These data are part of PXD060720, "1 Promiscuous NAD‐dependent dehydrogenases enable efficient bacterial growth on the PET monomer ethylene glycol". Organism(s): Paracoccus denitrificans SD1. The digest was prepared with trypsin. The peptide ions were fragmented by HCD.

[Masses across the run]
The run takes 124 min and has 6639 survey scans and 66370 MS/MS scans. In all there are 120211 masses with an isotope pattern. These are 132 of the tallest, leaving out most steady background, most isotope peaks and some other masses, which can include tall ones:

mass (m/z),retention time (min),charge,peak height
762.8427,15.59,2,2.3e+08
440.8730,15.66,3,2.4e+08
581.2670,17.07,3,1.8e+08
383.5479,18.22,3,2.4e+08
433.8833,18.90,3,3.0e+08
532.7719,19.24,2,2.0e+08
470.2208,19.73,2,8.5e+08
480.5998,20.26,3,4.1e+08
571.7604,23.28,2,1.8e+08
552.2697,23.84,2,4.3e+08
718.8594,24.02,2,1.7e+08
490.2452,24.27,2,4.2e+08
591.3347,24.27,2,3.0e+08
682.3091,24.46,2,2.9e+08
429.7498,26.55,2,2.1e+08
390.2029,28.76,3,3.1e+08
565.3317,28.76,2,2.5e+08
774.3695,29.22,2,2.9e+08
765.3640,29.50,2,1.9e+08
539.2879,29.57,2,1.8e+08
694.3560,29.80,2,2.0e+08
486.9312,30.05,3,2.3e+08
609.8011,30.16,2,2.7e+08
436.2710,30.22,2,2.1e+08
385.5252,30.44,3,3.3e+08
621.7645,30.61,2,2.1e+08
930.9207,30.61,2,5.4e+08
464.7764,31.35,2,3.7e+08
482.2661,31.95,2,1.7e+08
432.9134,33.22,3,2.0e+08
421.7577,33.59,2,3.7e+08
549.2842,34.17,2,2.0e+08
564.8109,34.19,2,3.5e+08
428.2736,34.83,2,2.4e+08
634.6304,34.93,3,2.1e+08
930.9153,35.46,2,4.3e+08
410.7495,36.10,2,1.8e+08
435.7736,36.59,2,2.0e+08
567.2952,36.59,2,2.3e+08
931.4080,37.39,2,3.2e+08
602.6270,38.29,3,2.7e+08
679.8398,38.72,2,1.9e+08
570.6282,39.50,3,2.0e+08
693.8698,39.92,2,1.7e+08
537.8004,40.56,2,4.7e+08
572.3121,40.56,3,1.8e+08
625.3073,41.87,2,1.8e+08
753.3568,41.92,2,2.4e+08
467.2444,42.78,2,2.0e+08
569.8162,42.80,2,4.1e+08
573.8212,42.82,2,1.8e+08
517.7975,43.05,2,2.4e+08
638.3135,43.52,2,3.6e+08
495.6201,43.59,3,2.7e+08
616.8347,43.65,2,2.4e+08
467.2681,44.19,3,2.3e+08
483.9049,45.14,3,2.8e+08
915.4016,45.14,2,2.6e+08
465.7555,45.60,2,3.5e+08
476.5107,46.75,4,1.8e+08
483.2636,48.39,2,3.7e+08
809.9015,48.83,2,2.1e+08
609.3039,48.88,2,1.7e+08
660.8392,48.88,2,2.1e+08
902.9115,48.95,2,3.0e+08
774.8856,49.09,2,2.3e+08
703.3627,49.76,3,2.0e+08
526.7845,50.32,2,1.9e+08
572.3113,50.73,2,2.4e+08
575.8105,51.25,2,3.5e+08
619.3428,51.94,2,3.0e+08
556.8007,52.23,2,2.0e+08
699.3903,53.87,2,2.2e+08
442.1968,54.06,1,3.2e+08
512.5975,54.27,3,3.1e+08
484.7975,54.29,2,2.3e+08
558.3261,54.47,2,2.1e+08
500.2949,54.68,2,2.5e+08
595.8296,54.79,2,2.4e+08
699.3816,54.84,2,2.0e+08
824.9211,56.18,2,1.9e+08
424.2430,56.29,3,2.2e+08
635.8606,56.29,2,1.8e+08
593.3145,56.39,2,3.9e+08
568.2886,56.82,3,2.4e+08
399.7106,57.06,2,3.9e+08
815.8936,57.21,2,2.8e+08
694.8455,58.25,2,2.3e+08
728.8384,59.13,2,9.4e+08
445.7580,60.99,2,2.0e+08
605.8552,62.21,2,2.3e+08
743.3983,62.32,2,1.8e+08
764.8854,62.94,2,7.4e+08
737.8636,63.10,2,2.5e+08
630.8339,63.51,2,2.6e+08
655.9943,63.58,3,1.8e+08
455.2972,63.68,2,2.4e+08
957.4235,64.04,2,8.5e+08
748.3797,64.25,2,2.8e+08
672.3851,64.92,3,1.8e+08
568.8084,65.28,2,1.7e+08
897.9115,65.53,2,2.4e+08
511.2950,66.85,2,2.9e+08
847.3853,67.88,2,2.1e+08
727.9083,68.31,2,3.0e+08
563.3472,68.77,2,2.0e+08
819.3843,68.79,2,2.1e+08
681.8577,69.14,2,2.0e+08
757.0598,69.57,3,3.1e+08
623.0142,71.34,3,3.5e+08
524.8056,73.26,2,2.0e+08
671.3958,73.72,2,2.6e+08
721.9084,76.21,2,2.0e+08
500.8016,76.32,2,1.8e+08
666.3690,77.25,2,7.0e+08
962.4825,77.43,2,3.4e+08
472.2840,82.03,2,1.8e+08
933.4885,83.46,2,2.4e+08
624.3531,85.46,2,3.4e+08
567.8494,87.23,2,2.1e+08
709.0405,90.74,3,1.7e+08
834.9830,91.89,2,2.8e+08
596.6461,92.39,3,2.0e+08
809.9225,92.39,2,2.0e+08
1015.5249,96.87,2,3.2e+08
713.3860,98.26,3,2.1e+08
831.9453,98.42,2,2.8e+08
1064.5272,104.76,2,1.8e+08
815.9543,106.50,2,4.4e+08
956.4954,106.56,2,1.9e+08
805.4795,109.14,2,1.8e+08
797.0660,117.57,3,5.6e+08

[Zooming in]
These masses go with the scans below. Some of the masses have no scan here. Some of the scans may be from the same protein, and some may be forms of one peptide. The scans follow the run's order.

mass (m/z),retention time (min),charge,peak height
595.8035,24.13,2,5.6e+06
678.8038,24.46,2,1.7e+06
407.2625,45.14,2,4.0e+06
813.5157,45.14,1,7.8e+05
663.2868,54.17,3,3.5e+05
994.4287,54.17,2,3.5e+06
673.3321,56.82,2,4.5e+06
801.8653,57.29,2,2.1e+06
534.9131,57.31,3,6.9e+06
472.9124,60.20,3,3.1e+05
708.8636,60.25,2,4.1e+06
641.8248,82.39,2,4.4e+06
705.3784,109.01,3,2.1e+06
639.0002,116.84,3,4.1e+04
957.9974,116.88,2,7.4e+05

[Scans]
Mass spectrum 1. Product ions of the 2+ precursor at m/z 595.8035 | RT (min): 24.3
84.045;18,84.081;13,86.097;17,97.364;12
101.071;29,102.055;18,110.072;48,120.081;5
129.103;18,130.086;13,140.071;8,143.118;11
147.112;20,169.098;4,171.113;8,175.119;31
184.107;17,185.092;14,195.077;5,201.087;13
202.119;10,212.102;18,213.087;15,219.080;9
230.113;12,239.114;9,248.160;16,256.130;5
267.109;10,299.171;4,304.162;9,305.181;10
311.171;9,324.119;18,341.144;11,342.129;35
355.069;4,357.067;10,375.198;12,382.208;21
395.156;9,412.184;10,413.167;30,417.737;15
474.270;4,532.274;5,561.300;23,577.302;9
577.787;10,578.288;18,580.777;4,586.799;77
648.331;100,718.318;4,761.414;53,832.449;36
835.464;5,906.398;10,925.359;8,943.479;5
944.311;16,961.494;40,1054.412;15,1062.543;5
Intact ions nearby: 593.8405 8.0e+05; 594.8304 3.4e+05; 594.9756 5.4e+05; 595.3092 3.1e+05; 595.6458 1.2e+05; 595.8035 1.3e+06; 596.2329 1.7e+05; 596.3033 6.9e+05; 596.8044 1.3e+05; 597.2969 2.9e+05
Top hit: QTEALSSVAER
Match confidence: 99%
Peak annotations:
84.045;18 [imm(E-H2O)],84.081;13 [n/a],86.097;17 [imm(L/I)],97.364;12 [n/a]
101.071;29 [a1],102.055;18 [imm(E)],110.072;48 [n/a],120.081;5 [n/a]
129.103;18 [n/a],130.086;13 [n/a],140.071;8 [n/a],143.118;11 [int VA-CO]
147.112;20 [n/a],169.098;4 [n/a],171.113;8 [int VA],175.119;31 [y1]
184.107;17 [n/a],185.092;14 [n/a],195.077;5 [n/a],201.087;13 [int EA]
202.119;10 [a2],212.102;18 [b2-H2O],213.087;15 [b2-NH3],219.080;9 [n/a]
230.113;12 [b2],239.114;9 [n/a],248.160;16 [n/a],256.130;5 [n/a]
267.109;10 [n/a],299.171;4 [n/a],304.162;9 [y2],305.181;10 [n/a]
311.171;9 [n/a],324.119;18 [n/a],341.144;11 [b3-H2O],342.129;35 [b3-NH3]
355.069;4 [n/a],357.067;10 [n/a],375.198;12 [y3],382.208;21 [n/a]
395.156;9 [n/a],412.184;10 [b4-H2O],413.167;30 [b4-NH3],417.737;15 [n/a]
474.270;4 [y4],532.274;5 [n/a],561.300;23 [y5],577.302;9 [n/a]
577.787;10 [n/a],578.288;18 [n/a],580.777;4 [n/a],586.799;77 [parent-H2O++]
648.331;100 [y6],718.318;4 [n/a],761.414;53 [y7],832.449;36 [y8]
835.464;5 [n/a],906.398;10 [n/a],925.359;8 [n/a],943.479;5 [y9-H2O]
944.311;16 [n/a],961.494;40 [y9],1054.412;15 [n/a],1062.543;5 [y10]

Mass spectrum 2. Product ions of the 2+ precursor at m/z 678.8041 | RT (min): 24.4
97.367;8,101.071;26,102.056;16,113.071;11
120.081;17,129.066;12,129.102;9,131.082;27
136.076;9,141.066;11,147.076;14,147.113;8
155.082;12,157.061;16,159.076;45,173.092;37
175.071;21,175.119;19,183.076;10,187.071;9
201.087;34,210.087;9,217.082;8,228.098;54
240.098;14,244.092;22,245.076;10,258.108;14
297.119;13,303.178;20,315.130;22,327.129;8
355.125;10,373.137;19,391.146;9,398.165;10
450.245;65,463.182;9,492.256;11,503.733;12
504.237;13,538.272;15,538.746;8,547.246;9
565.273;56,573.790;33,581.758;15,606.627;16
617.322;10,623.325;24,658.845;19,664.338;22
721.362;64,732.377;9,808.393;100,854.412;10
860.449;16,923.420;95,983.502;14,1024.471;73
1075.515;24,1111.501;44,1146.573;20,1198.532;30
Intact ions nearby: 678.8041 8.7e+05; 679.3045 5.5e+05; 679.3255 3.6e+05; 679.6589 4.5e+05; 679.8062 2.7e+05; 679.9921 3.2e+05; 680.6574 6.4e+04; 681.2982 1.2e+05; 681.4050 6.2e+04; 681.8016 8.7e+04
Top hit: [+42.0106]-SDFDALTDFQR
Match confidence: 30%
Could also be: anything else (confidence 70%)
Peak annotations:
97.367;8 [n/a],101.071;26 [imm(Q)],102.056;16 [a1],113.071;11 [n/a]
120.081;17 [imm(F)],129.066;12 [n/a],129.102;9 [n/a],131.082;27 [n/a]
136.076;9 [n/a],141.066;11 [n/a],147.076;14 [n/a],147.113;8 [n/a]
155.082;12 [n/a],157.061;16 [n/a],159.076;45 [n/a],173.092;37 [n/a]
175.071;21 [n/a],175.119;19 [y1],183.076;10 [n/a],187.071;9 [n/a]
201.087;34 [n/a],210.087;9 [n/a],217.082;8 [a2],228.098;54 [n/a]
240.098;14 [n/a],244.092;22 [n/a],245.076;10 [b2],258.108;14 [n/a]
297.119;13 [n/a],303.178;20 [y2],315.130;22 [n/a],327.129;8 [n/a]
355.125;10 [n/a],373.137;19 [n/a],391.146;9 [n/a],398.165;10 [n/a]
450.245;65 [y3],463.182;9 [n/a],492.256;11 [n/a],503.733;12 [n/a]
504.237;13 [n/a],538.272;15 [n/a],538.746;8 [n/a],547.246;9 [n/a]
565.273;56 [y4],573.790;33 [n/a],581.758;15 [n/a],606.627;16 [n/a]
617.322;10 [n/a],623.325;24 [n/a],658.845;19 [n/a],664.338;22 [n/a]
721.362;64 [n/a],732.377;9 [n/a],808.393;100 [n/a],854.412;10 [n/a]
860.449;16 [n/a],923.420;95 [n/a],983.502;14 [n/a],1024.471;73 [n/a]
1075.515;24 [n/a],1111.501;44 [n/a],1146.573;20 [n/a],1198.532;30 [n/a]

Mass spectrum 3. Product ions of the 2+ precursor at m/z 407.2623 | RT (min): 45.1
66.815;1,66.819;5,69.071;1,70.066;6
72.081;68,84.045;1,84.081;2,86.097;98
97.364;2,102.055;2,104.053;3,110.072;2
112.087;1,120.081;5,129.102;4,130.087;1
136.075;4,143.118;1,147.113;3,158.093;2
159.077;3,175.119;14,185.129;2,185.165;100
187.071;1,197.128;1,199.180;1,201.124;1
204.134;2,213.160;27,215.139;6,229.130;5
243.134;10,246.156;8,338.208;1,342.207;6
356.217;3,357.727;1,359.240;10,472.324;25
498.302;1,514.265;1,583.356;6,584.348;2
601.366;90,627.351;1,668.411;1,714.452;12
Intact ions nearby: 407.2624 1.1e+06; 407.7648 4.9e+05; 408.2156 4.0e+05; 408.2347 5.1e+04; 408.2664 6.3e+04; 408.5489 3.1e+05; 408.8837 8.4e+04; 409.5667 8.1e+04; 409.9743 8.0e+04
Top hit: VIELIAR
Match confidence: 99%
Peak annotations:
66.815;1 [n/a],66.819;5 [n/a],69.071;1 [n/a],70.066;6 [n/a]
72.081;68 [imm(V)],84.045;1 [imm(E-H2O)],84.081;2 [n/a],86.097;98 [imm(L/I)]
97.364;2 [n/a],102.055;2 [imm(E)],104.053;3 [n/a],110.072;2 [n/a]
112.087;1 [imm(R-NH3)],120.081;5 [n/a],129.102;4 [n/a],130.087;1 [n/a]
136.075;4 [n/a],143.118;1 [n/a],147.113;3 [n/a],158.093;2 [y1-NH3]
159.077;3 [n/a],175.119;14 [y1],185.129;2 [int IA],185.165;100 [a2]
187.071;1 [n/a],197.128;1 [n/a],199.180;1 [n/a],201.124;1 [n/a]
204.134;2 [n/a],213.160;27 [b2],215.139;6 [int IE-CO],229.130;5 [y2-NH3]
243.134;10 [int IE],246.156;8 [y2],338.208;1 [int IEL-H2O],342.207;6 [n/a]
356.217;3 [int IEL],357.727;1 [y6++],359.240;10 [y3],472.324;25 [y4]
498.302;1 [n/a],514.265;1 [n/a],583.356;6 [y5-H2O],584.348;2 [n/a]
601.366;90 [y5],627.351;1 [n/a],668.411;1 [n/a],714.452;12 [y6]

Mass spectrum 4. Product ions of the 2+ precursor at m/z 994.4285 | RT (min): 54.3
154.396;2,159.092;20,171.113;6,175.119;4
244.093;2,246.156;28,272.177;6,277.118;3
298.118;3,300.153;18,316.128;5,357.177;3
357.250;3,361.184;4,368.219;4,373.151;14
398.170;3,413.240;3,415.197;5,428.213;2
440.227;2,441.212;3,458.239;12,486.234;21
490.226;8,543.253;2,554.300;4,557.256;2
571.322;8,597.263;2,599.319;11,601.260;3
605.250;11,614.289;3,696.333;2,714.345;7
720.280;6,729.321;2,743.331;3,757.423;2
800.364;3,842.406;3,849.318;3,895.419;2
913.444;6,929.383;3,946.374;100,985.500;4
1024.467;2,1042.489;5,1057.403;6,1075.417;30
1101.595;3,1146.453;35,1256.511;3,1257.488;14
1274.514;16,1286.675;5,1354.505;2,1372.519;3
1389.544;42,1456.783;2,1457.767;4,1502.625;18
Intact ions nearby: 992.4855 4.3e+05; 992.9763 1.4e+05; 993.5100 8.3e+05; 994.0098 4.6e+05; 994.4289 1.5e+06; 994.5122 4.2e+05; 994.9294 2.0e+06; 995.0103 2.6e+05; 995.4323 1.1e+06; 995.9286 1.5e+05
Top hit: LGEWLDQAEPEDDEDAR
Match confidence: 99%
Peak annotations:
154.396;2 [n/a],159.092;20 [imm(W)],171.113;6 [b2],175.119;4 [y1]
244.093;2 [int DQ],246.156;28 [y2],272.177;6 [n/a],277.118;3 [n/a]
298.118;3 [int EW-H2O],300.153;18 [b3],316.128;5 [int EW],357.177;3 [int LDQ]
357.250;3 [n/a],361.184;4 [y3],368.219;4 [n/a],373.151;14 [int GEW]
398.170;3 [n/a],413.240;3 [n/a],415.197;5 [int WLD],428.213;2 [int LDQA]
440.227;2 [n/a],441.212;3 [n/a],458.239;12 [a4],486.234;21 [b4]
490.226;8 [y4],543.253;2 [int WLDQ],554.300;4 [n/a],557.256;2 [n/a]
571.322;8 [a5],597.263;2 [n/a],599.319;11 [b5],601.260;3 [n/a]
605.250;11 [y5],614.289;3 [n/a],696.333;2 [b6-H2O],714.345;7 [b6]
720.280;6 [y6],729.321;2 [n/a],743.331;3 [n/a],757.423;2 [n/a]
800.364;3 [n/a],842.406;3 [b7],849.318;3 [y7],895.419;2 [n/a]
913.444;6 [b8],929.383;3 [n/a],946.374;100 [y8],985.500;4 [n/a]
1024.467;2 [b9-H2O],1042.489;5 [b9],1057.403;6 [y9-H2O],1075.417;30 [y9]
1101.595;3 [n/a],1146.453;35 [y10],1256.511;3 [y11-H2O],1257.488;14 [y11-NH3]
1274.514;16 [y11],1286.675;5 [n/a],1354.505;2 [n/a],1372.519;3 [y12-NH3]
1389.544;42 [y12],1456.783;2 [n/a],1457.767;4 [n/a],1502.625;18 [y13]

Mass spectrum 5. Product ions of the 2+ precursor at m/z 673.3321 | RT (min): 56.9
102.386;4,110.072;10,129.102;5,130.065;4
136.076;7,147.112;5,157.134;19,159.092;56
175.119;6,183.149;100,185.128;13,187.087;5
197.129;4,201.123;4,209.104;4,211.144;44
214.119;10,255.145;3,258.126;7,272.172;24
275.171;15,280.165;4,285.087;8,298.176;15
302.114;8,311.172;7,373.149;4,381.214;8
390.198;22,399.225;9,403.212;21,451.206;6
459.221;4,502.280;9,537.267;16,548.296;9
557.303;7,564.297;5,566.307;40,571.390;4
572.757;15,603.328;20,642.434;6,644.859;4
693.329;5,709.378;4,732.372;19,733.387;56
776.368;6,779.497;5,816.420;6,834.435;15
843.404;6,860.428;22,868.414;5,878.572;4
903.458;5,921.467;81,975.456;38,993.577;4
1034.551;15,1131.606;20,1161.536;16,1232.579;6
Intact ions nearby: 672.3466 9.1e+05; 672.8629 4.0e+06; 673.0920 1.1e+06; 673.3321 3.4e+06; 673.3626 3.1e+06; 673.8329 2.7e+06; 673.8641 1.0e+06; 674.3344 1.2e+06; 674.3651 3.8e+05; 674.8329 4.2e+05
Top hit: LAWDQETVMPR
Match confidence: 99%
Peak annotations:
102.386;4 [n/a],110.072;10 [n/a],129.102;5 [n/a],130.065;4 [n/a]
136.076;7 [n/a],147.112;5 [n/a],157.134;19 [a2],159.092;56 [imm(W)]
175.119;6 [y1],183.149;100 [n/a],185.128;13 [b2],187.087;5 [n/a]
197.129;4 [n/a],201.123;4 [n/a],209.104;4 [n/a],211.144;44 [n/a]
214.119;10 [n/a],255.145;3 [y2-NH3],258.126;7 [n/a],272.172;24 [y2]
275.171;15 [n/a],280.165;4 [n/a],285.087;8 [n/a],298.176;15 [n/a]
302.114;8 [n/a],311.172;7 [n/a],373.149;4 [int AWD],381.214;8 [n/a]
390.198;22 [n/a],399.225;9 [n/a],403.212;21 [y3],451.206;6 [n/a]
459.221;4 [n/a],502.280;9 [y4],537.267;16 [n/a],548.296;9 [n/a]
557.303;7 [n/a],564.297;5 [n/a],566.307;40 [n/a],571.390;4 [n/a]
572.757;15 [y9-NH3++],603.328;20 [y5],642.434;6 [n/a],644.859;4 [n/a]
693.329;5 [n/a],709.378;4 [n/a],732.372;19 [y6],733.387;56 [n/a]
776.368;6 [n/a],779.497;5 [n/a],816.420;6 [n/a],834.435;15 [n/a]
843.404;6 [y7-NH3],860.428;22 [y7],868.414;5 [n/a],878.572;4 [n/a]
903.458;5 [n/a],921.467;81 [n/a],975.456;38 [y8],993.577;4 [n/a]
1034.551;15 [n/a],1131.606;20 [n/a],1161.536;16 [y9],1232.579;6 [y10]
Looks chimeric with: GGVPISTPVFDGAK, 2+, precursor 672.86. Ions: 147.112 y1; 214.119 b3; 275.171 y3; 311.172 b4; 390.198 y4; 537.267 y5; 733.387 y7; 834.435 y8; 921.467 y9; 1034.551 y10; 1131.606 y11

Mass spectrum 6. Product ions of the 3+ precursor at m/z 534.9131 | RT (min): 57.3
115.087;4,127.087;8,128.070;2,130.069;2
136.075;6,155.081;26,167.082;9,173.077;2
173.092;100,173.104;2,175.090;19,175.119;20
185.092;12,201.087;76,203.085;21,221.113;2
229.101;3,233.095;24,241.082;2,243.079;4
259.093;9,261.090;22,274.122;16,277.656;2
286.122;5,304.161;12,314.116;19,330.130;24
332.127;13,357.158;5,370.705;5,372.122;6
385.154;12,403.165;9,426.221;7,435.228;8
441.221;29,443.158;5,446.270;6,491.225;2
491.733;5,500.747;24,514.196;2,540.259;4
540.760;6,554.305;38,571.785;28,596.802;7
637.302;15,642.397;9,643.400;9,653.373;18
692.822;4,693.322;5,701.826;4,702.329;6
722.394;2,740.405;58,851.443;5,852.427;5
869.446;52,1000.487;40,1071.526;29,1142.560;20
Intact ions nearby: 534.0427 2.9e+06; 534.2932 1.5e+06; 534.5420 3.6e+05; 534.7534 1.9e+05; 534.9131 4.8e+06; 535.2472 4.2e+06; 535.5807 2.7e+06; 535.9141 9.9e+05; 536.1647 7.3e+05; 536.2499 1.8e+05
Top hit: AEEMAAMESVLHER
Match confidence: 99%
Peak annotations:
115.087;4 [n/a],127.087;8 [n/a],128.070;2 [n/a],130.069;2 [n/a]
136.075;6 [n/a],155.081;26 [n/a],167.082;9 [n/a],173.077;2 [n/a]
173.092;100 [a2],173.104;2 [n/a],175.090;19 [int MA-CO],175.119;20 [y1]
185.092;12 [n/a],201.087;76 [b2],203.085;21 [int MA],221.113;2 [y3++]
229.101;3 [n/a],233.095;24 [int EM-CO],241.082;2 [int EE-H2O],243.079;4 [int EM-H2O]
259.093;9 [int EE],261.090;22 [int EM],274.122;16 [int MAA],277.656;2 [y4++]
286.122;5 [n/a],304.161;12 [y2],314.116;19 [int EMA-H2O],330.130;24 [b3]
332.127;13 [int EMA],357.158;5 [n/a],370.705;5 [y6++],372.122;6 [n/a]
385.154;12 [n/a],403.165;9 [int EMAA],426.221;7 [y7-H2O++],435.228;8 [y7++]
441.221;29 [y3],443.158;5 [b4-H2O],446.270;6 [n/a],491.225;2 [n/a]
491.733;5 [n/a],500.747;24 [y8++],514.196;2 [b5-H2O],540.259;4 [n/a]
540.760;6 [n/a],554.305;38 [y4],571.785;28 [y10++],596.802;7 [n/a]
637.302;15 [y11++],642.397;9 [n/a],643.400;9 [n/a],653.373;18 [y5]
692.822;4 [y12-H2O++],693.322;5 [y12-H2O++ iso1],701.826;4 [y12++],702.329;6 [y12++ iso1]
722.394;2 [y6-H2O],740.405;58 [y6],851.443;5 [y7-H2O],852.427;5 [y7-NH3]
869.446;52 [y7],1000.487;40 [y8],1071.526;29 [y9],1142.560;20 [y10]

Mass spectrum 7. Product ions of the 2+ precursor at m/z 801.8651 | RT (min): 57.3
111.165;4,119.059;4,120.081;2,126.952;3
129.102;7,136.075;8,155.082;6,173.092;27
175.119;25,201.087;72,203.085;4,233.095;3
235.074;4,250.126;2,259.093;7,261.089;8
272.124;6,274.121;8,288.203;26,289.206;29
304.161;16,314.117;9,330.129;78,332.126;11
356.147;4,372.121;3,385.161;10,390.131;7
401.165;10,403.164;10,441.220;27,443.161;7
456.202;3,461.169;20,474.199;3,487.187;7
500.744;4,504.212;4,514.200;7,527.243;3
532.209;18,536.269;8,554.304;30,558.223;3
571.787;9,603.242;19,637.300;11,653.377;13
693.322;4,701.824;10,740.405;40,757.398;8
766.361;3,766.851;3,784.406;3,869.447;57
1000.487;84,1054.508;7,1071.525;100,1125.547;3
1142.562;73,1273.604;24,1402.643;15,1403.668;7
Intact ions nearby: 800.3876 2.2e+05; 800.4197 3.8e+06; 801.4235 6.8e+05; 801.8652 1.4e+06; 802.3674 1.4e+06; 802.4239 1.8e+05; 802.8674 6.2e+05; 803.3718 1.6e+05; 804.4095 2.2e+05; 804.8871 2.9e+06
The same neutral mass as scan 6, in a different charge state and at about the same time. Recurring here: that scan's y7, y8, y8++, y9, y10, y10++, y11++ and y12++.
Top hit: AEEMAAMESVLHER
Match confidence: 99%
Peak annotations:
111.165;4 [n/a],119.059;4 [n/a],120.081;2 [n/a],126.952;3 [n/a]
129.102;7 [n/a],136.075;8 [n/a],155.082;6 [n/a],173.092;27 [a2]
175.119;25 [y1],201.087;72 [b2],203.085;4 [int MA],233.095;3 [int EM-CO]
235.074;4 [n/a],250.126;2 [n/a],259.093;7 [int EE],261.089;8 [int EM]
272.124;6 [n/a],274.121;8 [int MAA],288.203;26 [n/a],289.206;29 [n/a]
304.161;16 [y2],314.117;9 [int EMA-H2O],330.129;78 [b3],332.126;11 [int EMA]
356.147;4 [n/a],372.121;3 [int EEM-H2O],385.161;10 [n/a],390.131;7 [int EEM]
401.165;10 [n/a],403.164;10 [int EMAA],441.220;27 [y3],443.161;7 [b4-H2O]
456.202;3 [n/a],461.169;20 [b4],474.199;3 [n/a],487.187;7 [n/a]
500.744;4 [y8++],504.212;4 [a5],514.200;7 [b5-H2O],527.243;3 [n/a]
532.209;18 [b5],536.269;8 [y9++],554.304;30 [y4],558.223;3 [n/a]
571.787;9 [y10++],603.242;19 [b6],637.300;11 [y11++],653.377;13 [y5]
693.322;4 [n/a],701.824;10 [y12++],740.405;40 [y6],757.398;8 [n/a]
766.361;3 [n/a],766.851;3 [n/a],784.406;3 [n/a],869.447;57 [y7]
1000.487;84 [y8],1054.508;7 [y9-NH3],1071.525;100 [y9],1125.547;3 [n/a]
1142.562;73 [y10],1273.604;24 [y11],1402.643;15 [y12],1403.668;7 [n/a]

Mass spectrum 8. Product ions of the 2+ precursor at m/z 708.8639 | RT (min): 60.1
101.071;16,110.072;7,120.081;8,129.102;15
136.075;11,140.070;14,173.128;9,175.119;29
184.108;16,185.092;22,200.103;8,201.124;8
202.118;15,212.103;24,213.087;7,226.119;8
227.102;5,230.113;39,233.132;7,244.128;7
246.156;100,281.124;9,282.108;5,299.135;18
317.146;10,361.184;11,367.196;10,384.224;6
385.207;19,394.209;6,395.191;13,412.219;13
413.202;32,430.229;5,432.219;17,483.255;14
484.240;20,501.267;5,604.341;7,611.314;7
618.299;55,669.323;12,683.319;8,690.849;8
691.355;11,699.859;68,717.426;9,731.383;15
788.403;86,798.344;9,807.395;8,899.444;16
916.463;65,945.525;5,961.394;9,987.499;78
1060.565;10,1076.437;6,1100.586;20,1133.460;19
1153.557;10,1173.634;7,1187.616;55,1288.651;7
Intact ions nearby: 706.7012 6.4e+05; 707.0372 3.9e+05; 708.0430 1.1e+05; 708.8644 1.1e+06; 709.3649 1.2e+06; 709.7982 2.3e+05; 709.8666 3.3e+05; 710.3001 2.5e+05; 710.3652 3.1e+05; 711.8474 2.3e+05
Top hit: QTSLAQGIWADAR
Match confidence: 99%
Peak annotations:
101.071;16 [a1],110.072;7 [n/a],120.081;8 [n/a],129.102;15 [n/a]
136.075;11 [n/a],140.070;14 [n/a],173.128;9 [int SL-CO],175.119;29 [y1]
184.108;16 [n/a],185.092;22 [n/a],200.103;8 [int AQ],201.124;8 [int SL]
202.118;15 [a2],212.103;24 [b2-H2O],213.087;7 [b2-NH3],226.119;8 [n/a]
227.102;5 [n/a],230.113;39 [b2],233.132;7 [n/a],244.128;7 [n/a]
246.156;100 [y2],281.124;9 [n/a],282.108;5 [n/a],299.135;18 [b3-H2O]
317.146;10 [b3],361.184;11 [y3],367.196;10 [n/a],384.224;6 [n/a]
385.207;19 [n/a],394.209;6 [n/a],395.191;13 [n/a],412.219;13 [b4-H2O]
413.202;32 [b4-NH3],430.229;5 [b4],432.219;17 [y4],483.255;14 [b5-H2O]
484.240;20 [b5-NH3],501.267;5 [b5],604.341;7 [n/a],611.314;7 [b6-H2O]
618.299;55 [y5],669.323;12 [b7-NH3],683.319;8 [n/a],690.849;8 [n/a]
691.355;11 [n/a],699.859;68 [parent-H2O++],717.426;9 [n/a],731.383;15 [y6]
788.403;86 [y7],798.344;9 [n/a],807.395;8 [n/a],899.444;16 [y8-NH3]
916.463;65 [y8],945.525;5 [n/a],961.394;9 [n/a],987.499;78 [y9]
1060.565;10 [n/a],1076.437;6 [n/a],1100.586;20 [y10],1133.460;19 [n/a]
1153.557;10 [b11-H2O],1173.634;7 [n/a],1187.616;55 [y11],1288.651;7 [n/a]

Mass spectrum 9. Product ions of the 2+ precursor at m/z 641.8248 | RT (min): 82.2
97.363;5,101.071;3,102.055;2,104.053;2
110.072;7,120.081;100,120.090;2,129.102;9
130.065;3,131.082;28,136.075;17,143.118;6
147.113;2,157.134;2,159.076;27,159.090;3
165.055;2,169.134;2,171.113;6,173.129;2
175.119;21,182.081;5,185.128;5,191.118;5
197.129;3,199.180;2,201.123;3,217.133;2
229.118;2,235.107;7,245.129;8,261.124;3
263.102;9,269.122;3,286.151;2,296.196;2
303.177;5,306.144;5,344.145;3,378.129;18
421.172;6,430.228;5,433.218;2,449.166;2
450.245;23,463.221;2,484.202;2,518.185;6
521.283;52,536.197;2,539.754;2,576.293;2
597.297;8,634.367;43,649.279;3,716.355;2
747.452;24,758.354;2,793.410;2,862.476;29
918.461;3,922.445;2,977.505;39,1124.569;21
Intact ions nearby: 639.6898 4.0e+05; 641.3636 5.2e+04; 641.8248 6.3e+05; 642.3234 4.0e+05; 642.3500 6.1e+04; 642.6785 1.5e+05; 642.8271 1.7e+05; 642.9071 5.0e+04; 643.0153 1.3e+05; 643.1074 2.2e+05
Top hit: SAFDDLLAFQR
Match confidence: 99%
Peak annotations:
97.363;5 [n/a],101.071;3 [imm(Q)],102.055;2 [n/a],104.053;2 [n/a]
110.072;7 [n/a],120.081;100 [imm(F)],120.090;2 [n/a],129.102;9 [n/a]
130.065;3 [n/a],131.082;28 [a2],136.075;17 [n/a],143.118;6 [n/a]
147.113;2 [n/a],157.134;2 [int LA-CO],159.076;27 [b2],159.090;3 [n/a]
165.055;2 [n/a],169.134;2 [n/a],171.113;6 [n/a],173.129;2 [n/a]
175.119;21 [y1],182.081;5 [n/a],185.128;5 [int LA],191.118;5 [n/a]
197.129;3 [n/a],199.180;2 [n/a],201.123;3 [int DL-CO],217.133;2 [n/a]
229.118;2 [int DL],235.107;7 [int FD-CO],245.129;8 [n/a],261.124;3 [n/a]
263.102;9 [int FD],269.122;3 [n/a],286.151;2 [y2-NH3],296.196;2 [n/a]
303.177;5 [y2],306.144;5 [b3],344.145;3 [int DDL],378.129;18 [int FDD]
421.172;6 [b4],430.228;5 [n/a],433.218;2 [y3-NH3],449.166;2 [int AFDD]
450.245;23 [y3],463.221;2 [n/a],484.202;2 [n/a],518.185;6 [b5-H2O]
521.283;52 [y4],536.197;2 [b5],539.754;2 [n/a],576.293;2 [n/a]
597.297;8 [n/a],634.367;43 [y5],649.279;3 [b6],716.355;2 [n/a]
747.452;24 [y6],758.354;2 [n/a],793.410;2 [n/a],862.476;29 [y7]
918.461;3 [n/a],922.445;2 [n/a],977.505;39 [y8],1124.569;21 [y9]

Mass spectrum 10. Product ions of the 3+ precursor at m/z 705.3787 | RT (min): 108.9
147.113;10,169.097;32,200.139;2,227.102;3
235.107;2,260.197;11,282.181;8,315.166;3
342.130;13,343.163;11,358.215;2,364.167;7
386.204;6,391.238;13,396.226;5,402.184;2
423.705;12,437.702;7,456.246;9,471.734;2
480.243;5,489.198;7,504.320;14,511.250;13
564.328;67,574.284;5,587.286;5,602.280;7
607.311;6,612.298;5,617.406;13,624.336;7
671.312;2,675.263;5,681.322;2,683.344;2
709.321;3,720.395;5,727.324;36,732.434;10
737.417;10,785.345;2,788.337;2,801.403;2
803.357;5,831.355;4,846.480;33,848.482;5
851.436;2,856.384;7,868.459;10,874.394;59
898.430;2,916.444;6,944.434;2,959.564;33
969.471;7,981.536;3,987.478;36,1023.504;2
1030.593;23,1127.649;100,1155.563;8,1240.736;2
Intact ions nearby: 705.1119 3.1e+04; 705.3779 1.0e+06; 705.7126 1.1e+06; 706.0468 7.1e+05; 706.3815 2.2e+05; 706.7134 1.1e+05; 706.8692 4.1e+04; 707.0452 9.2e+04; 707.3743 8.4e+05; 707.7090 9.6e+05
Top hit: AKDAPEDFLPALNDILMLK
Match confidence: 99%
Peak annotations:
147.113;10 [y1],169.097;32 [int AP],200.139;2 [b2],227.102;3 [int PE]
235.107;2 [n/a],260.197;11 [y2],282.181;8 [int LPA],315.166;3 [b3]
342.130;13 [int PED],343.163;11 [int LND],358.215;2 [int FLP],364.167;7 [b7++]
386.204;6 [b4],391.238;13 [y3],396.226;5 [int PALN],402.184;2 [n/a]
423.705;12 [n/a],437.702;7 [b8++],456.246;9 [int LNDI],471.734;2 [n/a]
480.243;5 [n/a],489.198;7 [int PEDF],504.320;14 [y4],511.250;13 [int PALND]
564.328;67 [y10++],574.284;5 [n/a],587.286;5 [n/a],602.280;7 [int PEDFL]
607.311;6 [n/a],612.298;5 [b6],617.406;13 [y5],624.336;7 [int PALNDI]
671.312;2 [n/a],675.263;5 [n/a],681.322;2 [n/a],683.344;2 [b13-NH3++]
709.321;3 [b7-H2O],720.395;5 [n/a],727.324;36 [b7],732.434;10 [y6]
737.417;10 [n/a],785.345;2 [n/a],788.337;2 [n/a],801.403;2 [n/a]
803.357;5 [n/a],831.355;4 [n/a],846.480;33 [y7],848.482;5 [n/a]
851.436;2 [n/a],856.384;7 [b8-H2O],868.459;10 [n/a],874.394;59 [b8]
898.430;2 [n/a],916.444;6 [n/a],944.434;2 [n/a],959.564;33 [y8]
969.471;7 [b9-H2O],981.536;3 [n/a],987.478;36 [b9],1023.504;2 [n/a]
1030.593;23 [y9],1127.649;100 [y10],1155.563;8 [b11],1240.736;2 [y11]

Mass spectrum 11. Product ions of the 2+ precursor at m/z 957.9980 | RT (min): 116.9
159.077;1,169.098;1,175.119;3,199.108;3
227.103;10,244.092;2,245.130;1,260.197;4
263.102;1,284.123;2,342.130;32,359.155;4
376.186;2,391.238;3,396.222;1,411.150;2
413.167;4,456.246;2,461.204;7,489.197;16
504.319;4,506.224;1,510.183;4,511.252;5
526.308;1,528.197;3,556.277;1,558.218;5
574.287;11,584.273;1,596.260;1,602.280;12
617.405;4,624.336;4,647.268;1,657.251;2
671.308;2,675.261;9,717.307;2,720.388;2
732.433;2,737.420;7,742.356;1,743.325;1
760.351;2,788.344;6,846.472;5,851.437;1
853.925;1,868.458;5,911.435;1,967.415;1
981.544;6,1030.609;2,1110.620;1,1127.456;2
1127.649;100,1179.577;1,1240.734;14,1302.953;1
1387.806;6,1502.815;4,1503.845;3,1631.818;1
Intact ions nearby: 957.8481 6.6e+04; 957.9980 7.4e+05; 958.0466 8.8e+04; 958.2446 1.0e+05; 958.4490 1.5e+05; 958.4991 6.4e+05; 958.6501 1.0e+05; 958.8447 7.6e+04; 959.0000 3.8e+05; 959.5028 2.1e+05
Compared with scan 10, the neutral mass is about 199.13 Da lighter. Shared peaks include scan 10's y2, y3, y4, y5, y6, y7, y10 and y11. Shifted by that mass: scan 10's b6 to 413.167 (b4 here), b7 to 528.197 (b5 here), b8 to 675.261 (b6 here), b9 to 788.344 (b7 here).
Top hit: DAPEDFLPALNDILMLK
Match confidence: 99%
Peak annotations:
159.077;1 [a2],169.098;1 [int AP],175.119;3 [n/a],199.108;3 [int PE-CO]
227.103;10 [int PE],244.092;2 [n/a],245.130;1 [int LM],260.197;4 [y2]
263.102;1 [int DF],284.123;2 [b3],342.130;32 [int PED],359.155;4 [n/a]
376.186;2 [int DFL],391.238;3 [y3],396.222;1 [int PALN],411.150;2 [n/a]
413.167;4 [b4],456.246;2 [int LNDI],461.204;7 [n/a],489.197;16 [int PEDF]
504.319;4 [y4],506.224;1 [n/a],510.183;4 [b5-H2O],511.252;5 [int PALND]
526.308;1 [n/a],528.197;3 [b5],556.277;1 [n/a],558.218;5 [n/a]
574.287;11 [n/a],584.273;1 [n/a],596.260;1 [n/a],602.280;12 [int PEDFL]
617.405;4 [y5],624.336;4 [int PALNDI],647.268;1 [a6],657.251;2 [b6-H2O]
671.308;2 [n/a],675.261;9 [b6],717.307;2 [n/a],720.388;2 [n/a]
732.433;2 [y6],737.420;7 [n/a],742.356;1 [n/a],743.325;1 [n/a]
760.351;2 [a7],788.344;6 [b7],846.472;5 [y7],851.437;1 [n/a]
853.925;1 [n/a],868.458;5 [n/a],911.435;1 [n/a],967.415;1 [n/a]
981.544;6 [n/a],1030.609;2 [n/a],1110.620;1 [y10-NH3],1127.456;2 [n/a]
1127.649;100 [y10],1179.577;1 [n/a],1240.734;14 [y11],1302.953;1 [n/a]
1387.806;6 [y12],1502.815;4 [y13],1503.845;3 [n/a],1631.818;1 [n/a]

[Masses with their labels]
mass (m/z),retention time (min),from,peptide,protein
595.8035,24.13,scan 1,QTEALSSVAER,Metal-dependent carboxypeptidase (A1B8C3)
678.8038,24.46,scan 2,[+42.0106]-SDFDALTDFQR (only a guess),"a variant or close relative of Metal-dependent carboxypeptidase (A1B8C3), if the peptide is right"
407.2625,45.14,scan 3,VIELIAR,Metal-dependent carboxypeptidase (A1B8C3)
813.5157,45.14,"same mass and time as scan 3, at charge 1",VIELIAR,Metal-dependent carboxypeptidase (A1B8C3)
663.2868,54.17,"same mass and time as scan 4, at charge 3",LGEWLDQAEPEDDEDAR,Metal-dependent carboxypeptidase (A1B8C3)
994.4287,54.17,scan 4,LGEWLDQAEPEDDEDAR,Metal-dependent carboxypeptidase (A1B8C3)
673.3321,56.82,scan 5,LAWDQETVMPR,Metal-dependent carboxypeptidase (A1B8C3)
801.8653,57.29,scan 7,AEEMAAMESVLHER,Metal-dependent carboxypeptidase (A1B8C3)
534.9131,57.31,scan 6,AEEMAAMESVLHER,Metal-dependent carboxypeptidase (A1B8C3)
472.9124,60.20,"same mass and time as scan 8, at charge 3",QTSLAQGIWADAR,Metal-dependent carboxypeptidase (A1B8C3)
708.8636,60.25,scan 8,QTSLAQGIWADAR,Metal-dependent carboxypeptidase (A1B8C3)
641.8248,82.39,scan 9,SAFDDLLAFQR,Metal-dependent carboxypeptidase (A1B8C3)
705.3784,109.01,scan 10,AKDAPEDFLPALNDILMLK,Metal-dependent carboxypeptidase (A1B8C3)
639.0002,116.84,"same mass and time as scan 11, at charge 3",DAPEDFLPALNDILMLK,Metal-dependent carboxypeptidase (A1B8C3)
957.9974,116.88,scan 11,DAPEDFLPALNDILMLK,Metal-dependent carboxypeptidase (A1B8C3)

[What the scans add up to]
- Scans 1, 3, 4, 5, 6, 7, 8, 9, 10 and 11: 9 peptides of Metal-dependent carboxypeptidase (Pden_3700, A1B8C3). These scans cover residues 2-34, 41-54, 60-83 and 102-133 of its 490 residues. Scan 2 may belong here too.